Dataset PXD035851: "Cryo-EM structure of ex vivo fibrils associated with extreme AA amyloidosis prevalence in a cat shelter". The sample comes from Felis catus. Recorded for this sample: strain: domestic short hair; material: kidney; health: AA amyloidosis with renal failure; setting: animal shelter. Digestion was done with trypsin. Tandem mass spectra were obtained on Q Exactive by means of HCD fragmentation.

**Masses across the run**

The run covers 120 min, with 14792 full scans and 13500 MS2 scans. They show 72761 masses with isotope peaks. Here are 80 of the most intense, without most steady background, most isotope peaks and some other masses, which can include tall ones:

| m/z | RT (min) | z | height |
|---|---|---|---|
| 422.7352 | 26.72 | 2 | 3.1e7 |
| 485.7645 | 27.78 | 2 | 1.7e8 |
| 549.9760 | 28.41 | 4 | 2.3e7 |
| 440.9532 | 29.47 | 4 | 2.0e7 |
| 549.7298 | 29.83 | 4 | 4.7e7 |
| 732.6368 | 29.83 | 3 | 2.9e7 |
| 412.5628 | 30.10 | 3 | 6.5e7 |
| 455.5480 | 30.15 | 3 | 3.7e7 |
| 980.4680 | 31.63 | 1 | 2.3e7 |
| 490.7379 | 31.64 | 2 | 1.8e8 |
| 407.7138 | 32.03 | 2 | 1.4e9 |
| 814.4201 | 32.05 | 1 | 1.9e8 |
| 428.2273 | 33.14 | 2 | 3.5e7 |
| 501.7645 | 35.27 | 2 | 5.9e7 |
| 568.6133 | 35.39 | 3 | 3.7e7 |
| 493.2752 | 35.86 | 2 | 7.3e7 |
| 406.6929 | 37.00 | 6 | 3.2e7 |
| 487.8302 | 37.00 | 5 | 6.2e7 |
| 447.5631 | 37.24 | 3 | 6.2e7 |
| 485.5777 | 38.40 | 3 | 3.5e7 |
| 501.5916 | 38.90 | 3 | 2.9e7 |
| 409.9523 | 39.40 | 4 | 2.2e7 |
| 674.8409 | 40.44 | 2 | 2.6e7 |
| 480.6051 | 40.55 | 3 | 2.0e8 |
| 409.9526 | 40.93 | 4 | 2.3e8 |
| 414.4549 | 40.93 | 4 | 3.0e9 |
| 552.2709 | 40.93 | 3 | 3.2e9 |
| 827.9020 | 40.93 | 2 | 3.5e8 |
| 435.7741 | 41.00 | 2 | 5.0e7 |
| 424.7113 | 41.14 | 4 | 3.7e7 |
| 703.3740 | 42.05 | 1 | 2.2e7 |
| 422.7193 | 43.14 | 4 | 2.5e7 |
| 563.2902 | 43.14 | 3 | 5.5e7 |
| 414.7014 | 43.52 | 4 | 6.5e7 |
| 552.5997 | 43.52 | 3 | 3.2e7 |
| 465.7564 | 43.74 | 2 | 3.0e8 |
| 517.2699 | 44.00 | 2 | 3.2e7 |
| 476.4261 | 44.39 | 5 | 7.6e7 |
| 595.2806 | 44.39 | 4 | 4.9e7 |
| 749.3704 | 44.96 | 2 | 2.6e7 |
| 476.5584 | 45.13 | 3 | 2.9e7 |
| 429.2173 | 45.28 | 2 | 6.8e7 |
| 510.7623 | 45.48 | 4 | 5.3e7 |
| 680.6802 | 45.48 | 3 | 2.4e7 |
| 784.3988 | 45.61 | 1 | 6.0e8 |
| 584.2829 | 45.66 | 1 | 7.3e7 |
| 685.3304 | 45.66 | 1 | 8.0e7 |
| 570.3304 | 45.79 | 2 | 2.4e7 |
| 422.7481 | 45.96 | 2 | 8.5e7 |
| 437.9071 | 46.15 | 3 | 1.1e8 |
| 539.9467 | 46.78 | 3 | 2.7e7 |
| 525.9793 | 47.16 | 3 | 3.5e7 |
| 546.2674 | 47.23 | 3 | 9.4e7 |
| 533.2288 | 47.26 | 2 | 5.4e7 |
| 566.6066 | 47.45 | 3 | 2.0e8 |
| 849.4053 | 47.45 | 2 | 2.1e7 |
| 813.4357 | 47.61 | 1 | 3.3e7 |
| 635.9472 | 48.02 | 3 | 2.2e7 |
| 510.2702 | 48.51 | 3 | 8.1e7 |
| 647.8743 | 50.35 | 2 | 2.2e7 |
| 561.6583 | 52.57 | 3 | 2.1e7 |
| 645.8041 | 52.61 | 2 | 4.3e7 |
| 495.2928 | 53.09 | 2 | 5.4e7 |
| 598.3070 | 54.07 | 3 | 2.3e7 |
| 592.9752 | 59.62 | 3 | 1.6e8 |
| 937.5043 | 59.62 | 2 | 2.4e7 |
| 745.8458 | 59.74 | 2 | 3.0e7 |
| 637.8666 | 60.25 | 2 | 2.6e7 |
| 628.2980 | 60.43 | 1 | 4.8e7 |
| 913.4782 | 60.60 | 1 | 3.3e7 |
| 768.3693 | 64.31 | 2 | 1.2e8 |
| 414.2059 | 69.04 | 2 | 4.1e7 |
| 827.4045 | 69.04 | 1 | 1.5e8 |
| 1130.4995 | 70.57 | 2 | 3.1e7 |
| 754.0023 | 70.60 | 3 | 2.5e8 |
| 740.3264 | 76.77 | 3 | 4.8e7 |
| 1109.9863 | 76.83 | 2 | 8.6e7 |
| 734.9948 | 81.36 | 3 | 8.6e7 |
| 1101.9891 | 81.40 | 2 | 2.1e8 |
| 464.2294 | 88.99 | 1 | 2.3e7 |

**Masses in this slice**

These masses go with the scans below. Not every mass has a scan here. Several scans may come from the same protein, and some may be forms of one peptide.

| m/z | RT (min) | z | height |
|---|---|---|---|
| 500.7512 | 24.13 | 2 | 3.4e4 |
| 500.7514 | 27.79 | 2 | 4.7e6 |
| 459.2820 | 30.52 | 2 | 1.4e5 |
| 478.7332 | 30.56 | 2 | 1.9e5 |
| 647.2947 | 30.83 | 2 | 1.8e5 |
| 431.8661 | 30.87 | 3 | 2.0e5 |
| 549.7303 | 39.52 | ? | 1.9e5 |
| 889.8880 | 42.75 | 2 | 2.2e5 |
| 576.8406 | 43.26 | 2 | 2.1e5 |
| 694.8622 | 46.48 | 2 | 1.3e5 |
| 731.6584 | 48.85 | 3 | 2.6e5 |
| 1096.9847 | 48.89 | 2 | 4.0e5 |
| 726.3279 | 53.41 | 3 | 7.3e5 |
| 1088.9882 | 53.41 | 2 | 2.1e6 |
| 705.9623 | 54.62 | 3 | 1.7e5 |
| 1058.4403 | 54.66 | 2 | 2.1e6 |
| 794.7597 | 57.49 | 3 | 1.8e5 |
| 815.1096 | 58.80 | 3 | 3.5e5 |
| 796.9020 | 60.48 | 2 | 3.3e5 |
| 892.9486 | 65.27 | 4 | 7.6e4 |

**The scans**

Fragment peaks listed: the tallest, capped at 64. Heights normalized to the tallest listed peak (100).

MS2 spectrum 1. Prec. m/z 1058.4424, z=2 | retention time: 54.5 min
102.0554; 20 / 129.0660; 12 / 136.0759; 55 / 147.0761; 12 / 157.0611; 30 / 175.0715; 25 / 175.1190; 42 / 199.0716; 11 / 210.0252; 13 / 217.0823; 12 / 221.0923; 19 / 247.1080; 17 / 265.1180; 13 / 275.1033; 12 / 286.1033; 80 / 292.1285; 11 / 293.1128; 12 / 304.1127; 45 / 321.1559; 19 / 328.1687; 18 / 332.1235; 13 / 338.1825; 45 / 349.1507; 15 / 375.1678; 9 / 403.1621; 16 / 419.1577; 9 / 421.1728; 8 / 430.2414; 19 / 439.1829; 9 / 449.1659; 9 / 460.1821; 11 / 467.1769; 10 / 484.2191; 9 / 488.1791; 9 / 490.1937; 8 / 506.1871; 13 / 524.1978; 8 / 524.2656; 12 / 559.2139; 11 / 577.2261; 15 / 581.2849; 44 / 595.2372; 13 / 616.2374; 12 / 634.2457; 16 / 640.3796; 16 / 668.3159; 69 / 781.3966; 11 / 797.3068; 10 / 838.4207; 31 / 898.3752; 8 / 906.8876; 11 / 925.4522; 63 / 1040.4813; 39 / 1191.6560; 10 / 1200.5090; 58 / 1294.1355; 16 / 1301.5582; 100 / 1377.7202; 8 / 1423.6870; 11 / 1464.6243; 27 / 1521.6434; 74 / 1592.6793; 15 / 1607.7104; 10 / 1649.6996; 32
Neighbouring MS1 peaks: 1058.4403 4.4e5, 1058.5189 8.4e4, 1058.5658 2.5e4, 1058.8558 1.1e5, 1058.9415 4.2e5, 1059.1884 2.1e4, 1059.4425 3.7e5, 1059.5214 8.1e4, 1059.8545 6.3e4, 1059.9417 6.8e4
Fragment annotation:
175.12: y1 +R
338.18: y2 +Y
524.27: y3 +W
581.28: y4 +G
668.32: y5 +S
781.40: y6 +L
838.42: y7 +G
925.45: y8 +S
1040.48: y9 +D
1200.51: y10 +C[Carbamidomethyl]
1301.56: y11 +T
1464.62: y12 +Y
1521.64: y13 +G
1592.68: y14 +A
1649.70: y15 +G
906.89: y16²⁺ +Y
175.07: b2 +SS
304.11: b3 +E
467.18: b4 +Y
524.20: b5 +G
595.24: b6 +A
321.16: y2-NH3
157.06: b2-H2O
286.10: b3-H2O
449.17: b4-H2O
506.19: b5-H2O
577.23: b6-H2O
634.25: b7-H2O
797.31: b8-H2O
147.08: a2
439.18: a4
129.07: GA internal
199.07: SE-H2O internal
217.08: SE internal
221.09: YG internal
247.11: YT-H2O internal
265.12: YT internal
275.10: EY-H2O internal
292.13: YGA internal
293.11: EY internal
349.15: YGAG internal
421.17: EYGA internal
102.06: E immonium
136.08: Y immonium
Suggested sequence: SSEYGAGYTC[Carbamidomethyl]DSGLSGWYR (99%)
Protein: Uromodulin (UMOD, A0ABI7Z939)

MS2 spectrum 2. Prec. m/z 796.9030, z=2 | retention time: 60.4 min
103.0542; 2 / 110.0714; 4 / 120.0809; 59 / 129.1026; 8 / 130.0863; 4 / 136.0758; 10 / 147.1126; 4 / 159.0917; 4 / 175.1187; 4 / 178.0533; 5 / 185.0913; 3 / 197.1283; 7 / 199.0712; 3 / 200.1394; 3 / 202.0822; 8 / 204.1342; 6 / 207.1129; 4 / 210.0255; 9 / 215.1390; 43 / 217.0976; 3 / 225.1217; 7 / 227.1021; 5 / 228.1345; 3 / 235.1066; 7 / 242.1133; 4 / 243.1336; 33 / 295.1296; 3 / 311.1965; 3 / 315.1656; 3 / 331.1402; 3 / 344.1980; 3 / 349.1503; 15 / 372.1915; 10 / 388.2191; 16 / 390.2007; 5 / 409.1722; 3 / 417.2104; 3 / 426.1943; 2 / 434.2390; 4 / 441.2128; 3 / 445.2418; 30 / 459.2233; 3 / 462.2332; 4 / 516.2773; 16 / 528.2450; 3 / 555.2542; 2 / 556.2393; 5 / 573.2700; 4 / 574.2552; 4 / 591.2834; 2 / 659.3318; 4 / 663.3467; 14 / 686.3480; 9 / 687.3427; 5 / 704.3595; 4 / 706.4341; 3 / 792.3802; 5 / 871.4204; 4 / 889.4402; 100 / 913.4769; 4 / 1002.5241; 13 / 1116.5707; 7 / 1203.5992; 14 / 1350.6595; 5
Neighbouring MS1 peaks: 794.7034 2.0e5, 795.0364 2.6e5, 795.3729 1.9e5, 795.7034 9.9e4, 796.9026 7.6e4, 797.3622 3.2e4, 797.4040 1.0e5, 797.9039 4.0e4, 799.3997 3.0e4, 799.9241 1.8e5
Fragment annotation:
147.11: y1 +K
204.13: y2 +G
388.22: y4 +PS
445.24: y5 +G
516.28: y6 +A
663.35: y7 +F
792.38: y8 +E
889.44: y9 +P
1002.52: y10 +L
1116.57: y11 +N
1203.60: y12 +S
1350.66: y13 +F
243.13: b2 +EL
390.20: b3 +F
704.36: b6 +SNL
129.10: y1-H2O
130.09: y1-NH3
225.12: b2-H2O
372.19: b3-H2O
459.22: b4-H2O
573.27: b5-H2O
574.26: b5-NH3
686.35: b6-H2O
215.14: a2
185.09: PS internal
200.14: NL-CO internal
202.08: SN internal
207.11: FS-CO internal
217.10: FS-H2O internal
227.10: PE internal
228.13: NL internal
235.11: FS internal
242.11: GPS internal
315.17: SNL internal
331.14: FSN-H2O internal
349.15: FSN internal
462.23: LFSN internal
120.08: F immonium
Suggested sequence: ELFSNLPEFAGPSGK (99%)
Protein: Methyltransferase type 11 domain-containing protein (METTL7A, A0ABI8ADC6)

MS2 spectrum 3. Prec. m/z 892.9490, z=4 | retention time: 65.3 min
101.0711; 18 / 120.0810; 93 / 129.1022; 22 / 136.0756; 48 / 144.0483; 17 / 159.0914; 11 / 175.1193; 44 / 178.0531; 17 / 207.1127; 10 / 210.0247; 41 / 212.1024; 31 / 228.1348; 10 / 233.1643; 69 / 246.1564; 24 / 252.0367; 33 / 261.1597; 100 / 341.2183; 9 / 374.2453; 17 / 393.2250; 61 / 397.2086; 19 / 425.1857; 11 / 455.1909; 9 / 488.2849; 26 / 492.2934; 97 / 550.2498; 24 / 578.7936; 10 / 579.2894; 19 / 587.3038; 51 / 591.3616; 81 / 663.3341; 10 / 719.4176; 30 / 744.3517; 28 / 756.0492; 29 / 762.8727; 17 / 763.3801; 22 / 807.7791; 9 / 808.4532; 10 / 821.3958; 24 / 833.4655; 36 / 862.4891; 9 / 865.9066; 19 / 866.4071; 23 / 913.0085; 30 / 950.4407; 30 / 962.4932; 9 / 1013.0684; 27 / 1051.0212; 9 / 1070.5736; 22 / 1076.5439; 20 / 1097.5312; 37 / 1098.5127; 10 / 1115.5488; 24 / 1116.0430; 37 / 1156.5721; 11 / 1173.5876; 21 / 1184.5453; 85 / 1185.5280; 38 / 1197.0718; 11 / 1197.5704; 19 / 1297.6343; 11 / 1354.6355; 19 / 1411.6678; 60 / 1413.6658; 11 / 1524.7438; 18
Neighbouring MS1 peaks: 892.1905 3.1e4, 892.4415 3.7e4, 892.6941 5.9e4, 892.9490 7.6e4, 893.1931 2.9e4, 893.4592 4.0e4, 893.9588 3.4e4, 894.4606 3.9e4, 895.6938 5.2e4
Fragment annotation:
175.12: y1 +R
246.16: y2 +A
393.23: y3 +F
492.29: y4 +V
591.36: y5 +V
719.42: y6 +Q
833.47: y7 +N
962.49: y8 +E
1076.54: y9 +N
1173.59: y10 +P
587.30: y10²⁺
744.35: b6
865.91: b15²⁺
1051.02: b18²⁺ +IKE
1115.55: b19²⁺ +E
1197.07: b20²⁺ +Y
1156.57: y10-NH3
578.79: y10-NH3²⁺
1297.63: y22-H2O²⁺
1413.67: b12-NH3
207.11: a2
212.10: PN internal
228.13: QV internal
233.16: IF-CO internal
261.16: IF internal
455.19: PNEN internal
550.25: KEEY internal
101.07: Q immonium
120.08: F immonium
136.08: Y immonium
866.41: b15²⁺ M+1
1116.04: b19²⁺ M+1
1197.57: b20²⁺ M+1
Suggested sequence: FSQMLHPIFEEASNVIKEEYPNENQVVFAR at M+3 (80%); else FSQMLHPIFEEASN[Deamidated]VIKEEYPNENQVVFAR at M+2 (5%)
Protein: Endoplasmic reticulum protein 44 (ERP44, A0ABI7X669)

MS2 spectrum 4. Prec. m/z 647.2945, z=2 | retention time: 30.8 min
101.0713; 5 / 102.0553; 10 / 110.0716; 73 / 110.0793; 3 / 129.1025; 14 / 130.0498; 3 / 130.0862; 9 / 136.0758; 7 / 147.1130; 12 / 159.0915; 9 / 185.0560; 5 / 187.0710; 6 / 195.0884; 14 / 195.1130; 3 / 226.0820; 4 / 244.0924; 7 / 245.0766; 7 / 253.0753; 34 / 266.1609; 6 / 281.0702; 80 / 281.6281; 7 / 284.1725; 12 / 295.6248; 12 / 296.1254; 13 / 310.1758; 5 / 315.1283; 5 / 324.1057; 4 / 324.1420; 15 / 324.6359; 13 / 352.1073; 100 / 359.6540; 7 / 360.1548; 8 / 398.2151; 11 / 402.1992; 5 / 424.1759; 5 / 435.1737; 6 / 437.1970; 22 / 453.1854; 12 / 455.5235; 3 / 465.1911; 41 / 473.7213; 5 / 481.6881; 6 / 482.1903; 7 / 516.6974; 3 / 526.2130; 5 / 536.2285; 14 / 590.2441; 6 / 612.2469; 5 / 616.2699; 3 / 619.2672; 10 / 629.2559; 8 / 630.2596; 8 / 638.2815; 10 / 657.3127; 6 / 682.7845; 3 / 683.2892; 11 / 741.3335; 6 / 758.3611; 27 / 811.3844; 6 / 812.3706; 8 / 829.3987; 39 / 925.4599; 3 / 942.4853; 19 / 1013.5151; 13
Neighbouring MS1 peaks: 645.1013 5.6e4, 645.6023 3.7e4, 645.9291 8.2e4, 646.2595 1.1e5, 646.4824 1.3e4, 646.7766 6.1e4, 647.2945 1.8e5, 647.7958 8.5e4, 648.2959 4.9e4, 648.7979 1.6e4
Fragment annotation:
147.11: y1 +K
284.17: y2 +H
398.22: y3 +N
657.31: y5 +C[Carbamidomethyl]V
758.36: y6 +T
829.40: y7 +A
942.49: y8 +L
1013.52: y9 +A
281.07: b2 +C[Pyro-carbamidomethyl]H
352.11: b3 +A
465.19: b4 +L
536.23: b5 +A
129.10: y1-H2O
130.09: y1-NH3
266.16: y2-H2O
741.33: y6-NH3
811.38: y7-H2O
812.37: y7-NH3
925.46: y8-NH3
619.27: b6-H2O
253.08: a2
437.20: a4
110.07: H immonium
Suggested sequence: C[Pyro-carbamidomethyl]HALATC[Carbamidomethyl]VNHK (75%); else something else (25%)
Protein: Uromodulin (UMOD, A0ABI7Z939), if the peptide is right

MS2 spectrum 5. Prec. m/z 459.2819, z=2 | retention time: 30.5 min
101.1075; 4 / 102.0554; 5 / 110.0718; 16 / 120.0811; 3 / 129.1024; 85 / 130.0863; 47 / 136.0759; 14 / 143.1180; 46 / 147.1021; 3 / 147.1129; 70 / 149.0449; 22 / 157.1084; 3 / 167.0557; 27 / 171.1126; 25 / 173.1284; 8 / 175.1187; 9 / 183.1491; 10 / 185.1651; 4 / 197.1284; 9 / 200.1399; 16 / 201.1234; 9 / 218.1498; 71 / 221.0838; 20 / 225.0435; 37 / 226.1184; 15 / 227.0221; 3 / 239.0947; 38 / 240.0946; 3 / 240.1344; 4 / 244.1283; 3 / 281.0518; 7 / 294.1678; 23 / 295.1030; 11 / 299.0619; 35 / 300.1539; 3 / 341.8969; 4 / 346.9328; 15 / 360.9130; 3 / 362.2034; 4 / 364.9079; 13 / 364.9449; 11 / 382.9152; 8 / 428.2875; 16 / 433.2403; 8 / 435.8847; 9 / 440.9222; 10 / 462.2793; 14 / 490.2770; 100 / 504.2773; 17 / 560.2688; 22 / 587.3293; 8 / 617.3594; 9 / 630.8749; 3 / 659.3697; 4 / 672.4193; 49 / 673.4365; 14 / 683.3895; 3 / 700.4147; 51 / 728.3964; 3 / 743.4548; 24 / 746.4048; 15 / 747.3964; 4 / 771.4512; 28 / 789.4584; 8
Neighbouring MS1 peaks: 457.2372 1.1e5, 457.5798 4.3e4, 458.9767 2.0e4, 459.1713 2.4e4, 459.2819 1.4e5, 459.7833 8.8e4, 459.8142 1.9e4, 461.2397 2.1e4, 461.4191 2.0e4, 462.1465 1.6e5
Fragment annotation:
147.11: y1 +K
218.15: y2 +A
428.29: y4 +PI
490.28: b4
587.33: b5 +P
294.17: b5²⁺
700.41: b6 +I
771.45: b7 +A
129.10: y1-H2O
130.09: y1-NH3
200.14: y2-H2O
201.12: y2-NH3
683.39: b6-NH3
462.28: a4
672.42: a6
743.45: a7
101.11: K immonium
136.08: Y immonium
Suggested sequence: RAYVPIAK (90%)
Protein: PKD domain-containing protein (GPNMB, A0ABI7XZD3)
Likely co-fragmented peptide: AVELAANTK [z=2] - b2 171.11, b3 300.15, y3 362.20, y4 433.24, y5 504.28, y6 617.36, y7 746.40

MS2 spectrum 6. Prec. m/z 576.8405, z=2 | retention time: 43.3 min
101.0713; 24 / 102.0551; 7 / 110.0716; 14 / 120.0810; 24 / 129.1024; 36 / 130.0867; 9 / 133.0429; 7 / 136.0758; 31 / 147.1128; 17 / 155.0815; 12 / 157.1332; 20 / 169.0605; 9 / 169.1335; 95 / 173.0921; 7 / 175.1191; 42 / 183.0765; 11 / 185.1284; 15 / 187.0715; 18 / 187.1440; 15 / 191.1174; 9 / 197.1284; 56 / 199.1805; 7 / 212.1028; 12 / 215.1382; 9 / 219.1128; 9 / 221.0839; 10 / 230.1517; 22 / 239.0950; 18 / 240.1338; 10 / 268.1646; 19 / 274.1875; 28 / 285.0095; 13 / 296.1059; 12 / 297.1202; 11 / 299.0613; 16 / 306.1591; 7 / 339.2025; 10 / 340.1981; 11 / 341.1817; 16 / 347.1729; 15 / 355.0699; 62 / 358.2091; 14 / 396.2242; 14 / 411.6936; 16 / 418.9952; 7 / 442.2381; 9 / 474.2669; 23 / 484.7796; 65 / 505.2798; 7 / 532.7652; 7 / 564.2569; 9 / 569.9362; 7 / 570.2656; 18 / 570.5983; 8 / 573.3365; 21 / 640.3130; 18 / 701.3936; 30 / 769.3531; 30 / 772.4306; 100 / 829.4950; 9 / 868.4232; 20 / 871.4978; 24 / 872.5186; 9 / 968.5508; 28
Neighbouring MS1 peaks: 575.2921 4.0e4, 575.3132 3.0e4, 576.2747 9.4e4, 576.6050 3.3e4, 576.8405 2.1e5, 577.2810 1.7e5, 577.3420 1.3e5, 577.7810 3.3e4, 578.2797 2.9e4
Fragment annotation:
175.12: y1 +R
274.19: y2 +V
474.27: y4 +AE
573.34: y5 +V
701.39: y6 +Q
772.43: y7 +A
871.50: y8 +V
968.55: y9 +P
484.78: y9²⁺
185.13: b2 +LA
157.13: a2
268.16: APV internal
339.20: APVA internal
396.22: PVAQ internal
101.07: Q immonium
102.06: E immonium
Suggested sequence: LAPVAQVAEVR (99%)
Protein: Nicotinate-nucleotide pyrophosphorylase [carboxylating] (QPRT, A0ABI8AAB2)

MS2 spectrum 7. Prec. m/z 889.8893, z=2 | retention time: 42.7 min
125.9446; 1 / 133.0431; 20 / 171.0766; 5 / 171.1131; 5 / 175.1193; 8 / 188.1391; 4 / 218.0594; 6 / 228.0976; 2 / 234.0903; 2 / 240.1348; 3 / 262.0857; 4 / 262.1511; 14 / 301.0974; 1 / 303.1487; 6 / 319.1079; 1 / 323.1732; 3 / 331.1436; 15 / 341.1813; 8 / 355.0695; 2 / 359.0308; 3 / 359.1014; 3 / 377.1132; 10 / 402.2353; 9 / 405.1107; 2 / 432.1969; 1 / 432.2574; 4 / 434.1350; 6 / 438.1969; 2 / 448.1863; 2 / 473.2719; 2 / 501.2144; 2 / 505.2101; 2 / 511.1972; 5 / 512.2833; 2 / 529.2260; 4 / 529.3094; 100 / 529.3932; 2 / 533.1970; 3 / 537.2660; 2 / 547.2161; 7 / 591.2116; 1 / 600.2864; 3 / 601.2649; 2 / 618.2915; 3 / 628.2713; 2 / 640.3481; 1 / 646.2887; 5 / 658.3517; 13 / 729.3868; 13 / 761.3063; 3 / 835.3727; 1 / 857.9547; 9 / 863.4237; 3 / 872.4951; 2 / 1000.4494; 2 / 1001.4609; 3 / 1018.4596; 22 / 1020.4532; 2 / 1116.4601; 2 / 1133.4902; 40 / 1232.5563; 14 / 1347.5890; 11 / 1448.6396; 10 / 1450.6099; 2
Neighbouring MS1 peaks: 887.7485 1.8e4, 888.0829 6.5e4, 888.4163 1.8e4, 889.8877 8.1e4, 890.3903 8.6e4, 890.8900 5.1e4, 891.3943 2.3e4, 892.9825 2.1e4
Fragment annotation:
175.12: y1 +R
262.15: y2 +S
432.26: y4 +GL
529.31: y5 +P
658.35: y6 +E
729.39: y7 +A
1018.46: y9 +EC[Carbamidomethyl]
1133.49: y10 +D
1232.56: y11 +V
1347.59: y12 +D
1448.64: y13 +T
171.11: b2 +LG
331.14: b3 +C[Carbamidomethyl]
432.20: b4 +T
547.22: b5 +D
646.29: b6 +V
761.31: b7 +D
512.28: y5-NH3
640.35: y6-H2O
1000.45: y9-H2O
1116.46: y10-NH3
628.27: b6-H2O
303.15: a3
618.29: a6
218.06: GC[Carbamidomethyl] internal
234.09: C[Carbamidomethyl]T-CO internal
262.09: C[Carbamidomethyl]T internal
301.10: GC[Carbamidomethyl]T-H2O internal
319.11: GC[Carbamidomethyl]T internal
359.10: C[Carbamidomethyl]TD-H2O internal
377.11: C[Carbamidomethyl]TD internal
405.11: DEC[Carbamidomethyl] internal
434.14: GC[Carbamidomethyl]TD internal
133.04: C(cam) immonium
Suggested sequence: LGC[Carbamidomethyl]TDVDEC[Carbamidomethyl]AEPGLSR (99%)
Protein: Uromodulin (UMOD, A0ABI7Z939)

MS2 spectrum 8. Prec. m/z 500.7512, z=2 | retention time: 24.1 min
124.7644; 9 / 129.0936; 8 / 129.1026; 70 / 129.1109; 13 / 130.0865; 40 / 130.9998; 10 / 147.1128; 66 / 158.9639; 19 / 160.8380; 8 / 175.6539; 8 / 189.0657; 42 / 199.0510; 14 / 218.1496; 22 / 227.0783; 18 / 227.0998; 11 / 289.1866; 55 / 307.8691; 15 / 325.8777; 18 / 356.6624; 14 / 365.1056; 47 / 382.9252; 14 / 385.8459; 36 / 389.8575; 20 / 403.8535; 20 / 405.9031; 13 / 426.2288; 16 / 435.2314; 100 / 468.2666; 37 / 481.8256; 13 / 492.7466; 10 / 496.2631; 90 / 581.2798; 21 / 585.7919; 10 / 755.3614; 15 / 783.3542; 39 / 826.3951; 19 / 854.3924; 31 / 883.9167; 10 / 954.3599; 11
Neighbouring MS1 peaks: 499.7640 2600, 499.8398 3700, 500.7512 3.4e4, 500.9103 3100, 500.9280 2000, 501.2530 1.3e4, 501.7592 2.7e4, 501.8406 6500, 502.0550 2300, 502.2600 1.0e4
Fragment annotation:
147.11: y1 +K
218.15: y2 +A
289.19: y3 +A
356.66: b5²⁺
783.35: b6 +A
854.39: b7 +A
129.10: y1-H2O
130.09: y1-NH3
435.23: y4-NH3
755.36: a6
826.40: a7
Suggested sequence: KC[Carbamidomethyl]PYYAAK (85%); else something else (15%)
Protein: heme oxygenase (biliverdin-producing) (HMOX2, A0ABI7WGS2)

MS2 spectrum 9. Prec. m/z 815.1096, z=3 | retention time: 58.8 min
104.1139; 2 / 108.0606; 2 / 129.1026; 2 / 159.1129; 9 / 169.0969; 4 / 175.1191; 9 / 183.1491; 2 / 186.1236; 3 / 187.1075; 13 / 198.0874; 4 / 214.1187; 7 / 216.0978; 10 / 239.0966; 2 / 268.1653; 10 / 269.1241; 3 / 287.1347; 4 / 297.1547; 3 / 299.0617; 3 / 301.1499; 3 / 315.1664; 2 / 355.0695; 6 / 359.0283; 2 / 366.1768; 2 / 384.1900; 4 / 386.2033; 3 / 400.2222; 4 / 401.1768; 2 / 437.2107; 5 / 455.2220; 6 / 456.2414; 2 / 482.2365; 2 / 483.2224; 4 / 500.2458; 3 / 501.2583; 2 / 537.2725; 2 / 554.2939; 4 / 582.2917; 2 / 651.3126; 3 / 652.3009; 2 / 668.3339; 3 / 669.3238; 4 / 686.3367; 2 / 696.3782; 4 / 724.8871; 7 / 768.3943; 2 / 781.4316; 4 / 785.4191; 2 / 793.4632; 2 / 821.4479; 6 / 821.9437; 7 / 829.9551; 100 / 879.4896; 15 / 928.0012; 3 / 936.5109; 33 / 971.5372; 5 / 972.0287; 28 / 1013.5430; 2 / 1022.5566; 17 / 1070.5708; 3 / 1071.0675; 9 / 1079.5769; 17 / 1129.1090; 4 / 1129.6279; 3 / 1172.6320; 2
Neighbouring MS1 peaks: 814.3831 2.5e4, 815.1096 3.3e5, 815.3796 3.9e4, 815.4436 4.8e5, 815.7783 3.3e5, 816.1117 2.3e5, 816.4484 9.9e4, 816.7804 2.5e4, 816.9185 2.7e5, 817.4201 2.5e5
Fragment annotation:
175.12: y1 +R
793.46: y6
696.38: y11²⁺
724.89: y12²⁺ +G
781.43: y13²⁺ +L
829.96: y14²⁺ +P
879.49: y15²⁺ +V
936.51: y16²⁺ +N
972.03: y17²⁺ +A
1022.56: y18²⁺ +T
1079.58: y19²⁺ +N
1129.11: y20²⁺ +V
1172.63: y21²⁺ +S
187.11: b2 +VS
400.22: b4 +VN
501.26: b5 +T
686.34: b7 +AN
785.42: b8 +V
821.45: y14-NH3²⁺
928.00: y16-NH3²⁺
1013.54: y18-H2O²⁺
1070.57: y19-H2O²⁺
1071.07: y19-NH3²⁺
169.10: b2-H2O
268.17: b3-H2O
554.29: b6-H2O
668.33: b7-H2O
669.32: b7-NH3
768.39: b8-NH3
159.11: a2
186.12: VN-CO internal
198.09: NT-H2O internal
214.12: VN internal
216.10: NT internal
269.12: NTA-H2O internal
287.13: NTA internal
297.15: VNT-H2O internal
301.15: SVN internal
315.17: VNT internal
386.20: VNTA internal
401.18: NTAN internal
821.94: y14-NH3²⁺ M+1
Suggested sequence: VSVNTANVPLGPQLMEVTVYRR (99%)
Protein: PKD domain-containing protein (GPNMB, A0ABI7XZD3)

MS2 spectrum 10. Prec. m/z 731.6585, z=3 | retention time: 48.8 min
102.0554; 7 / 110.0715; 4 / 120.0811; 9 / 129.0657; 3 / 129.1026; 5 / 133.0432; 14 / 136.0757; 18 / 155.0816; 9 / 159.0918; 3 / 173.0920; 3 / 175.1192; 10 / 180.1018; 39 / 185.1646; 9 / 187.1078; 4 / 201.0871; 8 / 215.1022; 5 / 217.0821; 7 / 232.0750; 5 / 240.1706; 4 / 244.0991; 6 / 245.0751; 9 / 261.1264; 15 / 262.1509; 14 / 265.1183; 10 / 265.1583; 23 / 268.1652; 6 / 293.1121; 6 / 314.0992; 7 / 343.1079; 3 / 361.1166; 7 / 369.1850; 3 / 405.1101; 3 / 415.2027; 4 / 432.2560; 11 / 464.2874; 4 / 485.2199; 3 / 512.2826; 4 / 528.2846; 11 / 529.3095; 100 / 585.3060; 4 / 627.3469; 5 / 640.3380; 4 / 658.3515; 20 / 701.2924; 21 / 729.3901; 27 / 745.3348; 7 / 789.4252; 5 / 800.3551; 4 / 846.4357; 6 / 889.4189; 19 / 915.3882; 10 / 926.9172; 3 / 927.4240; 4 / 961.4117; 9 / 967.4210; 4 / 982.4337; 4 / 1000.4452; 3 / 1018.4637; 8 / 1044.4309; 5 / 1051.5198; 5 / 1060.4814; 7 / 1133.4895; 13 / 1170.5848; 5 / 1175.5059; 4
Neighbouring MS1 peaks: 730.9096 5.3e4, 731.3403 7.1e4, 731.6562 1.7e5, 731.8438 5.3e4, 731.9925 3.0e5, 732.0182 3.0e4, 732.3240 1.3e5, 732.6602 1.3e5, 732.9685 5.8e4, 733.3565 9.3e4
Compared with scan 7, this peptide measures about 414.19 Da heavier. The peaks in common include scan 7's y1, y2, y4, y5, y6, y7, y9 and y10. Shifted by that mass: scan 7's b2 to 585.31 (b6 here), b3 to 745.33 (b7 here), b5 to 961.41 (b9 here), b6 to 1060.48 (b10 here), b7 to 1175.51 (b11 here).
Fragment annotation:
175.12: y1 +R
262.15: y2 +S
432.26: y4 +GL
529.31: y5 +P
265.16: y5²⁺
658.35: y6 +E
729.39: y7 +A
889.42: y8 +C[Carbamidomethyl]
1018.46: y9 +E
1133.49: y10 +D
261.13: b2 +LM[Oxidation]
415.20: b4 +PG
528.28: b5 +L
585.31: b6 +G
745.33: b7 +C[Carbamidomethyl]
961.41: b9 +TD
1060.48: b10 +V
1175.51: b11 +D
512.28: y5-NH3
640.34: y6-H2O
1000.45: y9-H2O
464.29: b5-CH4SO
155.08: PG internal
173.09: AE-CO internal
187.11: DV-CO internal
201.09: AE internal
215.10: DV internal
217.08: TD internal
232.08: C[Carbamidomethyl]A internal
245.08: DE internal
268.17: PGL internal
343.11: EC[Carbamidomethyl]A-H2O internal
361.12: EC[Carbamidomethyl]A internal
405.11: DEC[Carbamidomethyl] internal
485.22: PGLGC[Carbamidomethyl] internal
102.06: E immonium
133.04: C(cam) immonium
Suggested sequence: LM[Oxidation]PGLGC[Carbamidomethyl]TDVDEC[Carbamidomethyl]AEPGLSR (99%)
Protein: Uromodulin (UMOD, A0ABI7Z939)

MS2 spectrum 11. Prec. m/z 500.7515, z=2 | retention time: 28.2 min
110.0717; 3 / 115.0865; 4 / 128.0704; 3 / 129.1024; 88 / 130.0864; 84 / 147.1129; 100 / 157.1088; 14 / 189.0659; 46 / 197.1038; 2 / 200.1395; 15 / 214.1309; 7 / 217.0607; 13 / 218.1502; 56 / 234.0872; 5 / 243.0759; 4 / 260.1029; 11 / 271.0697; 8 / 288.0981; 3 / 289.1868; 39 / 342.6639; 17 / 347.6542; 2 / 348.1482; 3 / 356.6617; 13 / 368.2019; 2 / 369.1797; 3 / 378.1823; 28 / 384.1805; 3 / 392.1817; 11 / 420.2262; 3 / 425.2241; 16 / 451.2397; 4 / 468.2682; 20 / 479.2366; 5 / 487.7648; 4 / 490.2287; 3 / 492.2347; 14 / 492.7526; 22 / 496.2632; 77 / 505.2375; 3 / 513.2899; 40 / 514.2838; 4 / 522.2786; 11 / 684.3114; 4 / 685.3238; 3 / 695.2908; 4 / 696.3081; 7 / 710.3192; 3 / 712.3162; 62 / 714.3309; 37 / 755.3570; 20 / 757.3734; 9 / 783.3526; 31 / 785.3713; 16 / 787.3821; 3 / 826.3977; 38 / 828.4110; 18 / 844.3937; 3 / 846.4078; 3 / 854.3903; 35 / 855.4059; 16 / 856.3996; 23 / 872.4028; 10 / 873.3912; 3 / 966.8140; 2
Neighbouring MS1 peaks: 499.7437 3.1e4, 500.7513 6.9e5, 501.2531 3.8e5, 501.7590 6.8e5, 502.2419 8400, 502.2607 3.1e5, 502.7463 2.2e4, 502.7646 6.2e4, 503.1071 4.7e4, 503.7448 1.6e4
The same precursor as scan 8, but 4 min later. Recurring here: that scan's b5²⁺, b6, b7, y1, y2 and y3.
Fragment annotation:
147.11: y1 +K
218.15: y2 +A
289.19: y3 +A
872.40: y7
712.32: b5
356.66: b5²⁺
783.35: b6 +A
392.18: b6²⁺
854.39: b7 +A
129.10: y1-H2O
130.09: y1-NH3
200.14: y2-H2O
695.29: b5-NH3
347.65: b5-H2O²⁺
348.15: b5-NH3²⁺
755.36: a6
826.40: a7
492.23: prec-NH3²⁺
Suggested sequence: KC[Carbamidomethyl]PYYAAK (90%)
Protein: heme oxygenase (biliverdin-producing) (HMOX2, A0ABI7WGS2)

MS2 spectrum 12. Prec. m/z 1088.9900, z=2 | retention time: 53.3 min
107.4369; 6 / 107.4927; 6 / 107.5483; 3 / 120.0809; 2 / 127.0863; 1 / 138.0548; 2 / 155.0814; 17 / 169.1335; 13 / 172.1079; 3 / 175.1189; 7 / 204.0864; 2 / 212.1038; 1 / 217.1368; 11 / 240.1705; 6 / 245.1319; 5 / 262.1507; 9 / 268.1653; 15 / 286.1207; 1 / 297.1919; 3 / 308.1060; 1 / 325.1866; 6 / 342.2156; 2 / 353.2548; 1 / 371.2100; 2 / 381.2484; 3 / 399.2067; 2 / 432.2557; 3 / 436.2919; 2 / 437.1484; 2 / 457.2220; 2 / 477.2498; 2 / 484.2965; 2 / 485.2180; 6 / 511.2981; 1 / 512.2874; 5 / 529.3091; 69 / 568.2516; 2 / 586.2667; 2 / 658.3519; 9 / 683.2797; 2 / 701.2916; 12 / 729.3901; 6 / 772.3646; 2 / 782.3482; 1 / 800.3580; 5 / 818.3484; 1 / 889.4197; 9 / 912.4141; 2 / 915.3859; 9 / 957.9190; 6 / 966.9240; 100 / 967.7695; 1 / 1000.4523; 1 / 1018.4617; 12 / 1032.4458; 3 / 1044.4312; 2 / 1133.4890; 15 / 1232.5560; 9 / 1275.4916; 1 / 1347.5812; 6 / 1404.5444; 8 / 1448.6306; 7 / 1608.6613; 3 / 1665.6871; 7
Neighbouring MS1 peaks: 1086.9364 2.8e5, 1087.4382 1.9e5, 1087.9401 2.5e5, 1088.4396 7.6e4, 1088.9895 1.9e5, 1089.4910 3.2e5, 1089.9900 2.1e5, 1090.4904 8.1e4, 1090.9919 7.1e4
Compared with scan 10, the neutral mass is about 15.99 Da lighter. The peaks in common include scan 10's y2, y4, y5, y6, y7, y8, y9 and y10. Shifted by that mass: scan 10's b2 to 245.13, b4 to 399.21, b5 to 512.29.
Fragment annotation:
175.12: y1 +R
262.15: y2 +S
432.26: y4 +GL
529.31: y5 +P
658.35: y6 +E
729.39: y7 +A
889.42: y8 +C[Carbamidomethyl]
1018.46: y9 +E
1133.49: y10 +D
1232.56: y11 +V
1347.58: y12 +D
1448.63: y13 +T
1608.66: y14 +C[Carbamidomethyl]
1665.69: y15 +G
966.92: y18²⁺ +PGL
1032.45: y19²⁺ +M
245.13: b2 +LM
399.21: b4 +PG
512.29: b5 +L
511.30: y5-H2O
1000.45: y9-H2O
957.92: y18-H2O²⁺
217.14: a2
371.21: a4
484.30: a5
127.09: PG-CO internal
155.08: PG internal
268.17: PGL internal
286.12: MPG internal
325.19: PGLG internal
485.22: PGLGC[Carbamidomethyl] internal
586.27: PGLGC[Carbamidomethyl]T internal
Suggested sequence: LMPGLGC[Carbamidomethyl]TDVDEC[Carbamidomethyl]AEPGLSR (99%)
Protein: Uromodulin (UMOD, A0ABI7Z939)

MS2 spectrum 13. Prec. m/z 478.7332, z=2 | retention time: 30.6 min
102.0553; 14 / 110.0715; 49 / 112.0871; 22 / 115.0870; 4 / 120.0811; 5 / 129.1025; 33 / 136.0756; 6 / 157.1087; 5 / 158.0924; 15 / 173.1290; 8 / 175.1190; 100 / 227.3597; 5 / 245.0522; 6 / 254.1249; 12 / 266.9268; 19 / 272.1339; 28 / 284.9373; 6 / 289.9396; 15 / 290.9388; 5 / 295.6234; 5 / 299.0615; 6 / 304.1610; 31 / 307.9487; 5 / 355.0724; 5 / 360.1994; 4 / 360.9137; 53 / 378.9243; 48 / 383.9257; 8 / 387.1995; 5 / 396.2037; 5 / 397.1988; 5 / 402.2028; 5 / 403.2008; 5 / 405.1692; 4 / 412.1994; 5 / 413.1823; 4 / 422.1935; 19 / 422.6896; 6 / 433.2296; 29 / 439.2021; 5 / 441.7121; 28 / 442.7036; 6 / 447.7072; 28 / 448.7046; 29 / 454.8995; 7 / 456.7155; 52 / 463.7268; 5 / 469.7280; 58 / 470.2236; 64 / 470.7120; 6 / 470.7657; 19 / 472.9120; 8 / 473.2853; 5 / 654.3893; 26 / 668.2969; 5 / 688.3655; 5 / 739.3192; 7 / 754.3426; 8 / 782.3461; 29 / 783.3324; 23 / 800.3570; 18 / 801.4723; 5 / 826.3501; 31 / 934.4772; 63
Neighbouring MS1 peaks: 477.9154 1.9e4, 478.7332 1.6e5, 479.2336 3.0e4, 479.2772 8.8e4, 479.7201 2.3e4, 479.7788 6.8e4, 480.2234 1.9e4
Fragment annotation:
175.12: y1 +R
304.16: y2 +E
800.36: y6
387.20: b3 +RET
782.35: b6 +EHE
157.11: y1-H2O
158.09: y1-NH3
783.33: y6-NH3
469.73: prec-H2O²⁺
470.22: prec-NH3²⁺
102.06: E immonium
110.07: H immonium
112.09: R-NH3 immonium
Suggested sequence: RETEHER (45%); else something else (55%)
Protein: Metaxin 2 (MTX2, A0ABI7Z5X9), if the peptide is right

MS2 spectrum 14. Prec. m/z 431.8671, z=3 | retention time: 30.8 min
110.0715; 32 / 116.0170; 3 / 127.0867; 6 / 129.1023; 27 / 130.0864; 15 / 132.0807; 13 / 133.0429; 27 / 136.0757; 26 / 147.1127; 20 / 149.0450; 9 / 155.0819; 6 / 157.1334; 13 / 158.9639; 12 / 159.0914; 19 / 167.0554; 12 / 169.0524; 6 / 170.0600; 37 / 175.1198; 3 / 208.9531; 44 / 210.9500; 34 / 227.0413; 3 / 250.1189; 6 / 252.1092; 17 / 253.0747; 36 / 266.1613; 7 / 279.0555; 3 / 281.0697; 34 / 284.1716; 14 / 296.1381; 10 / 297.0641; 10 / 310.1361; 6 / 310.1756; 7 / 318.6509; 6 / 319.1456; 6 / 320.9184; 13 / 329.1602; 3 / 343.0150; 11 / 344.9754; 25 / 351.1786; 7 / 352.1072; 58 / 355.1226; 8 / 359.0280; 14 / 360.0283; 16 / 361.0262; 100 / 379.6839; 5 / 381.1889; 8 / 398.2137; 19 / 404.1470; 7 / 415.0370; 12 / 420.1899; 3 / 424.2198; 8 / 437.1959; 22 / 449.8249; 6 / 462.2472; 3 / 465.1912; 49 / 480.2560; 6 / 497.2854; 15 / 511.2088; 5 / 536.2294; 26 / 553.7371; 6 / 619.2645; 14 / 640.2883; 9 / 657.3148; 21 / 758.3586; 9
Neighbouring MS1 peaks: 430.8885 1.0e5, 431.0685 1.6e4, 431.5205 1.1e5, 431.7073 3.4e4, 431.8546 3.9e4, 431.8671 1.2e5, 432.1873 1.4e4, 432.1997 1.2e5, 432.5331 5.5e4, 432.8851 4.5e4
Fragment annotation:
147.11: y1 +K
284.17: y2 +H
398.21: y3 +N
497.29: y4 +V
657.31: y5 +C[Carbamidomethyl]
329.16: y5²⁺
758.36: y6 +T
379.68: y6²⁺
281.07: b2 +C[Pyro-carbamidomethyl]H
352.11: b3 +A
465.19: b4 +L
536.23: b5 +A
319.15: b6²⁺ +T
129.10: y1-H2O
130.09: y1-NH3
266.16: y2-H2O
381.19: y3-NH3
480.26: y4-NH3
640.29: y5-NH3
619.26: b6-H2O
310.14: b6-H2O²⁺
116.02: a1
253.07: a2
437.20: a4
351.18: VNH internal
511.21: C[Carbamidomethyl]VNH internal
110.07: H immonium
133.04: C(cam) immonium
Suggested sequence: C[Pyro-carbamidomethyl]HALATC[Carbamidomethyl]VNHK (75%); else something else (25%)
Protein: Uromodulin (UMOD, A0ABI7Z939), if the peptide is right

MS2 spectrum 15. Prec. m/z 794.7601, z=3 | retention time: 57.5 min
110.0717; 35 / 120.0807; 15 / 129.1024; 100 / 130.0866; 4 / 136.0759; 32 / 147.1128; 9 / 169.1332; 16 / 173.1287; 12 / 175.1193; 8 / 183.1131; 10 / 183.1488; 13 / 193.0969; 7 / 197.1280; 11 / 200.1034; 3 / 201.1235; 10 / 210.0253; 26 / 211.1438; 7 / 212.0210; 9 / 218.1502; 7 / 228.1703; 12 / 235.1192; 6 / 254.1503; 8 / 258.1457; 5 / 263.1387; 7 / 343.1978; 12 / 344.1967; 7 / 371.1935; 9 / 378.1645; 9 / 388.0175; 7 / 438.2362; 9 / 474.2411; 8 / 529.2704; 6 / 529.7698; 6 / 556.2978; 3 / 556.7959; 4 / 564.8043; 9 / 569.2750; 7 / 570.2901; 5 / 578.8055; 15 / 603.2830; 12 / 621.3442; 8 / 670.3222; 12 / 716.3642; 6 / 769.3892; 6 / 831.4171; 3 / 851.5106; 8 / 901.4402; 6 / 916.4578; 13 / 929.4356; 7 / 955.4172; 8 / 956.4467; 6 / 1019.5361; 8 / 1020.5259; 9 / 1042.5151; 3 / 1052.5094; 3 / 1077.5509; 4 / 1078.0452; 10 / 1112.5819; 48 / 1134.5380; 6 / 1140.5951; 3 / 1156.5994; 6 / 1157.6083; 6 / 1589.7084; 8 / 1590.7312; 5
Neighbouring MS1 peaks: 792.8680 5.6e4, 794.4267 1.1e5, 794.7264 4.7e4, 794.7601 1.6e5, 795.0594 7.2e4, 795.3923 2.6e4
Fragment annotation:
147.11: y1 +K
438.24: y3 +YQ
569.28: y4 +M
670.32: y5 +T
769.39: y6 +V
916.46: y7 +F
1112.58: y9 +PV
556.80: y9²⁺
1077.55: y18²⁺
228.17: b2 +VK
343.20: b3 +D
1019.54: b9
1156.60: b10 +H
578.81: b10²⁺
129.10: y1-H2O
130.09: y1-NH3
258.15: y2-NH3
211.14: b2-NH3
570.29: b10-NH3²⁺
344.20: PVF internal
378.16: DVY internal
110.07: H immonium
120.08: F immonium
136.08: Y immonium
1078.05: y18²⁺ M+1
1157.61: b10 M+1
Suggested sequence: VKDVYVVTDHIPVFVTMYQK at M+1 (99%)
Protein: PKD domain-containing protein (GPNMB, A0ABI7XZD3)

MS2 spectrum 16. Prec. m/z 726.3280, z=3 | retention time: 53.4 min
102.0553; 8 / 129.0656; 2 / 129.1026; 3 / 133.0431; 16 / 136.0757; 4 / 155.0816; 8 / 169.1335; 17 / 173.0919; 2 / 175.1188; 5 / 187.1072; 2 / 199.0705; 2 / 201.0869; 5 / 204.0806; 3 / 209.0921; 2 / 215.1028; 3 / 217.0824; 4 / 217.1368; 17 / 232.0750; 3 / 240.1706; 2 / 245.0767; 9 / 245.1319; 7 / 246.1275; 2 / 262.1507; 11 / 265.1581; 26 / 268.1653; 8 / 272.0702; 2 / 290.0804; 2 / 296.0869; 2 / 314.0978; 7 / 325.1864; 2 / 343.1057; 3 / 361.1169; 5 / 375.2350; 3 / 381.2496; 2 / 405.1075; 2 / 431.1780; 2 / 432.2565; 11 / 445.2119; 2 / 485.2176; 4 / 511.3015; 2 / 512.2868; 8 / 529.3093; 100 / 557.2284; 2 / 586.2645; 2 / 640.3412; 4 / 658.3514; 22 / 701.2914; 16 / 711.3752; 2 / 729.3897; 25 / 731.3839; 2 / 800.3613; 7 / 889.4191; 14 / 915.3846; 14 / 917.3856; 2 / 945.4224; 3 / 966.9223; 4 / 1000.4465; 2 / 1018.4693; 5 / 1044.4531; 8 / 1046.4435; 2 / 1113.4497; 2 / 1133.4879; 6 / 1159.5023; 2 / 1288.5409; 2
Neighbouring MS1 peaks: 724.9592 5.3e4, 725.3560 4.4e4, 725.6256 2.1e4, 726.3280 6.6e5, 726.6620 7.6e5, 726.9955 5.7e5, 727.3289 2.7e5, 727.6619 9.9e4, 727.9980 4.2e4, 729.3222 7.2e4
Same neutral mass as scan 12, at another charge and at about the same time. Shared peaks include that scan's y4, y5, y6, y7, y8, y9, y10 and y18²⁺.
Fragment annotation:
175.12: y1 +R
262.15: y2 +S
375.24: y3 +L
432.26: y4 +G
529.31: y5 +P
265.16: y5²⁺
658.35: y6 +E
729.39: y7 +A
889.42: y8 +C[Carbamidomethyl]
445.21: y8²⁺
1018.47: y9 +E
1133.49: y10 +D
966.92: y18²⁺
245.13: b2 +LM
512.29: b5 +PGL
945.42: b9
1159.50: b11 +VD
511.30: y5-H2O
640.34: y6-H2O
711.38: y7-H2O
1000.45: y9-H2O
217.14: a2
155.08: PG internal
173.09: AE-CO internal
187.11: DV-CO internal
199.07: TD-H2O internal
201.09: AE internal
204.08: C[Carbamidomethyl]A-CO internal
215.10: DV internal
217.08: TD internal
232.08: C[Carbamidomethyl]A internal
245.08: DE internal
268.17: PGL internal
272.07: EC[Carbamidomethyl]-H2O internal
290.08: EC[Carbamidomethyl] internal
325.19: PGLG internal
343.11: EC[Carbamidomethyl]A-H2O internal
361.12: EC[Carbamidomethyl]A internal
405.11: DEC[Carbamidomethyl] internal
431.18: TDVD internal
485.22: PGLGC[Carbamidomethyl] internal
586.26: PGLGC[Carbamidomethyl]T internal
102.06: E immonium
133.04: C(cam) immonium
Suggested sequence: LMPGLGC[Carbamidomethyl]TDVDEC[Carbamidomethyl]AEPGLSR (99%)
Protein: Uromodulin (UMOD, A0ABI7Z939)

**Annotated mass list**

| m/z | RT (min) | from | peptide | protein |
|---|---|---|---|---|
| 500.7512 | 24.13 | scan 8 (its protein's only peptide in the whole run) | KC[Carbamidomethyl]PYYAAK | HMOX2 (rests on one peptide) |
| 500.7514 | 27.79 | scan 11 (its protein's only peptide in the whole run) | KC[Carbamidomethyl]PYYAAK | HMOX2 (rests on one peptide) |
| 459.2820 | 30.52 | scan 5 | RAYVPIAK | GPNMB |
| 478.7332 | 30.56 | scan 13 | RETEHER (only a guess) | MTX2, if the peptide is right |
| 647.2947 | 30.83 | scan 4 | C[Pyro-carbamidomethyl]HALATC[Carbamidomethyl]VNHK (uncertain) | UMOD, if the peptide is right |
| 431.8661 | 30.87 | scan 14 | C[Pyro-carbamidomethyl]HALATC[Carbamidomethyl]VNHK (uncertain) | UMOD, if the peptide is right |
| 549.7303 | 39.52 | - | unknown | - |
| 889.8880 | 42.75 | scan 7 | LGC[Carbamidomethyl]TDVDEC[Carbamidomethyl]AEPGLSR | UMOD |
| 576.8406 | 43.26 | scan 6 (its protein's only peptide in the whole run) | LAPVAQVAEVR | QPRT (rests on one peptide) |
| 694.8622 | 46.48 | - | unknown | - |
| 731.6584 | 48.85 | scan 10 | LM[Oxidation]PGLGC[Carbamidomethyl]TDVDEC[Carbamidomethyl]AEPGLSR | UMOD |
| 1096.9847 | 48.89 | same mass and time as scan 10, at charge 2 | LM[Oxidation]PGLGC[Carbamidomethyl]TDVDEC[Carbamidomethyl]AEPGLSR | UMOD |
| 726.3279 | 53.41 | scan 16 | LMPGLGC[Carbamidomethyl]TDVDEC[Carbamidomethyl]AEPGLSR | UMOD |
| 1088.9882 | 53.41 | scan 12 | LMPGLGC[Carbamidomethyl]TDVDEC[Carbamidomethyl]AEPGLSR | UMOD |
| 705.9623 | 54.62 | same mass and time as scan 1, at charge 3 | SSEYGAGYTC[Carbamidomethyl]DSGLSGWYR | UMOD |
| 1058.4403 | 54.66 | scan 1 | SSEYGAGYTC[Carbamidomethyl]DSGLSGWYR | UMOD |
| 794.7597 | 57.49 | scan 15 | VKDVYVVTDHIPVFVTMYQK at M+1 | GPNMB |
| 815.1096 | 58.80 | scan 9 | VSVNTANVPLGPQLMEVTVYRR | GPNMB |
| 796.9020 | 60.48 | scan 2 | ELFSNLPEFAGPSGK | METTL7A |
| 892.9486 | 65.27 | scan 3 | FSQMLHPIFEEASNVIKEEYPNENQVVFAR at M+3 (uncertain) | ERP44 |

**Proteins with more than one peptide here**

- Scans 1, 7, 10, 12 and 16: 3 peptides of Uromodulin (UMOD, A0ABI7Z939). These scans cover residues 102-121 and 188-206 of its 642 residues. Scans 4 and 14 may belong here too.
- Scans 5, 9 and 15: 3 peptides of PKD domain-containing protein (GPNMB, A0ABI7XZD3). These scans cover residues 192-213 and 216-243 of its 568 residues.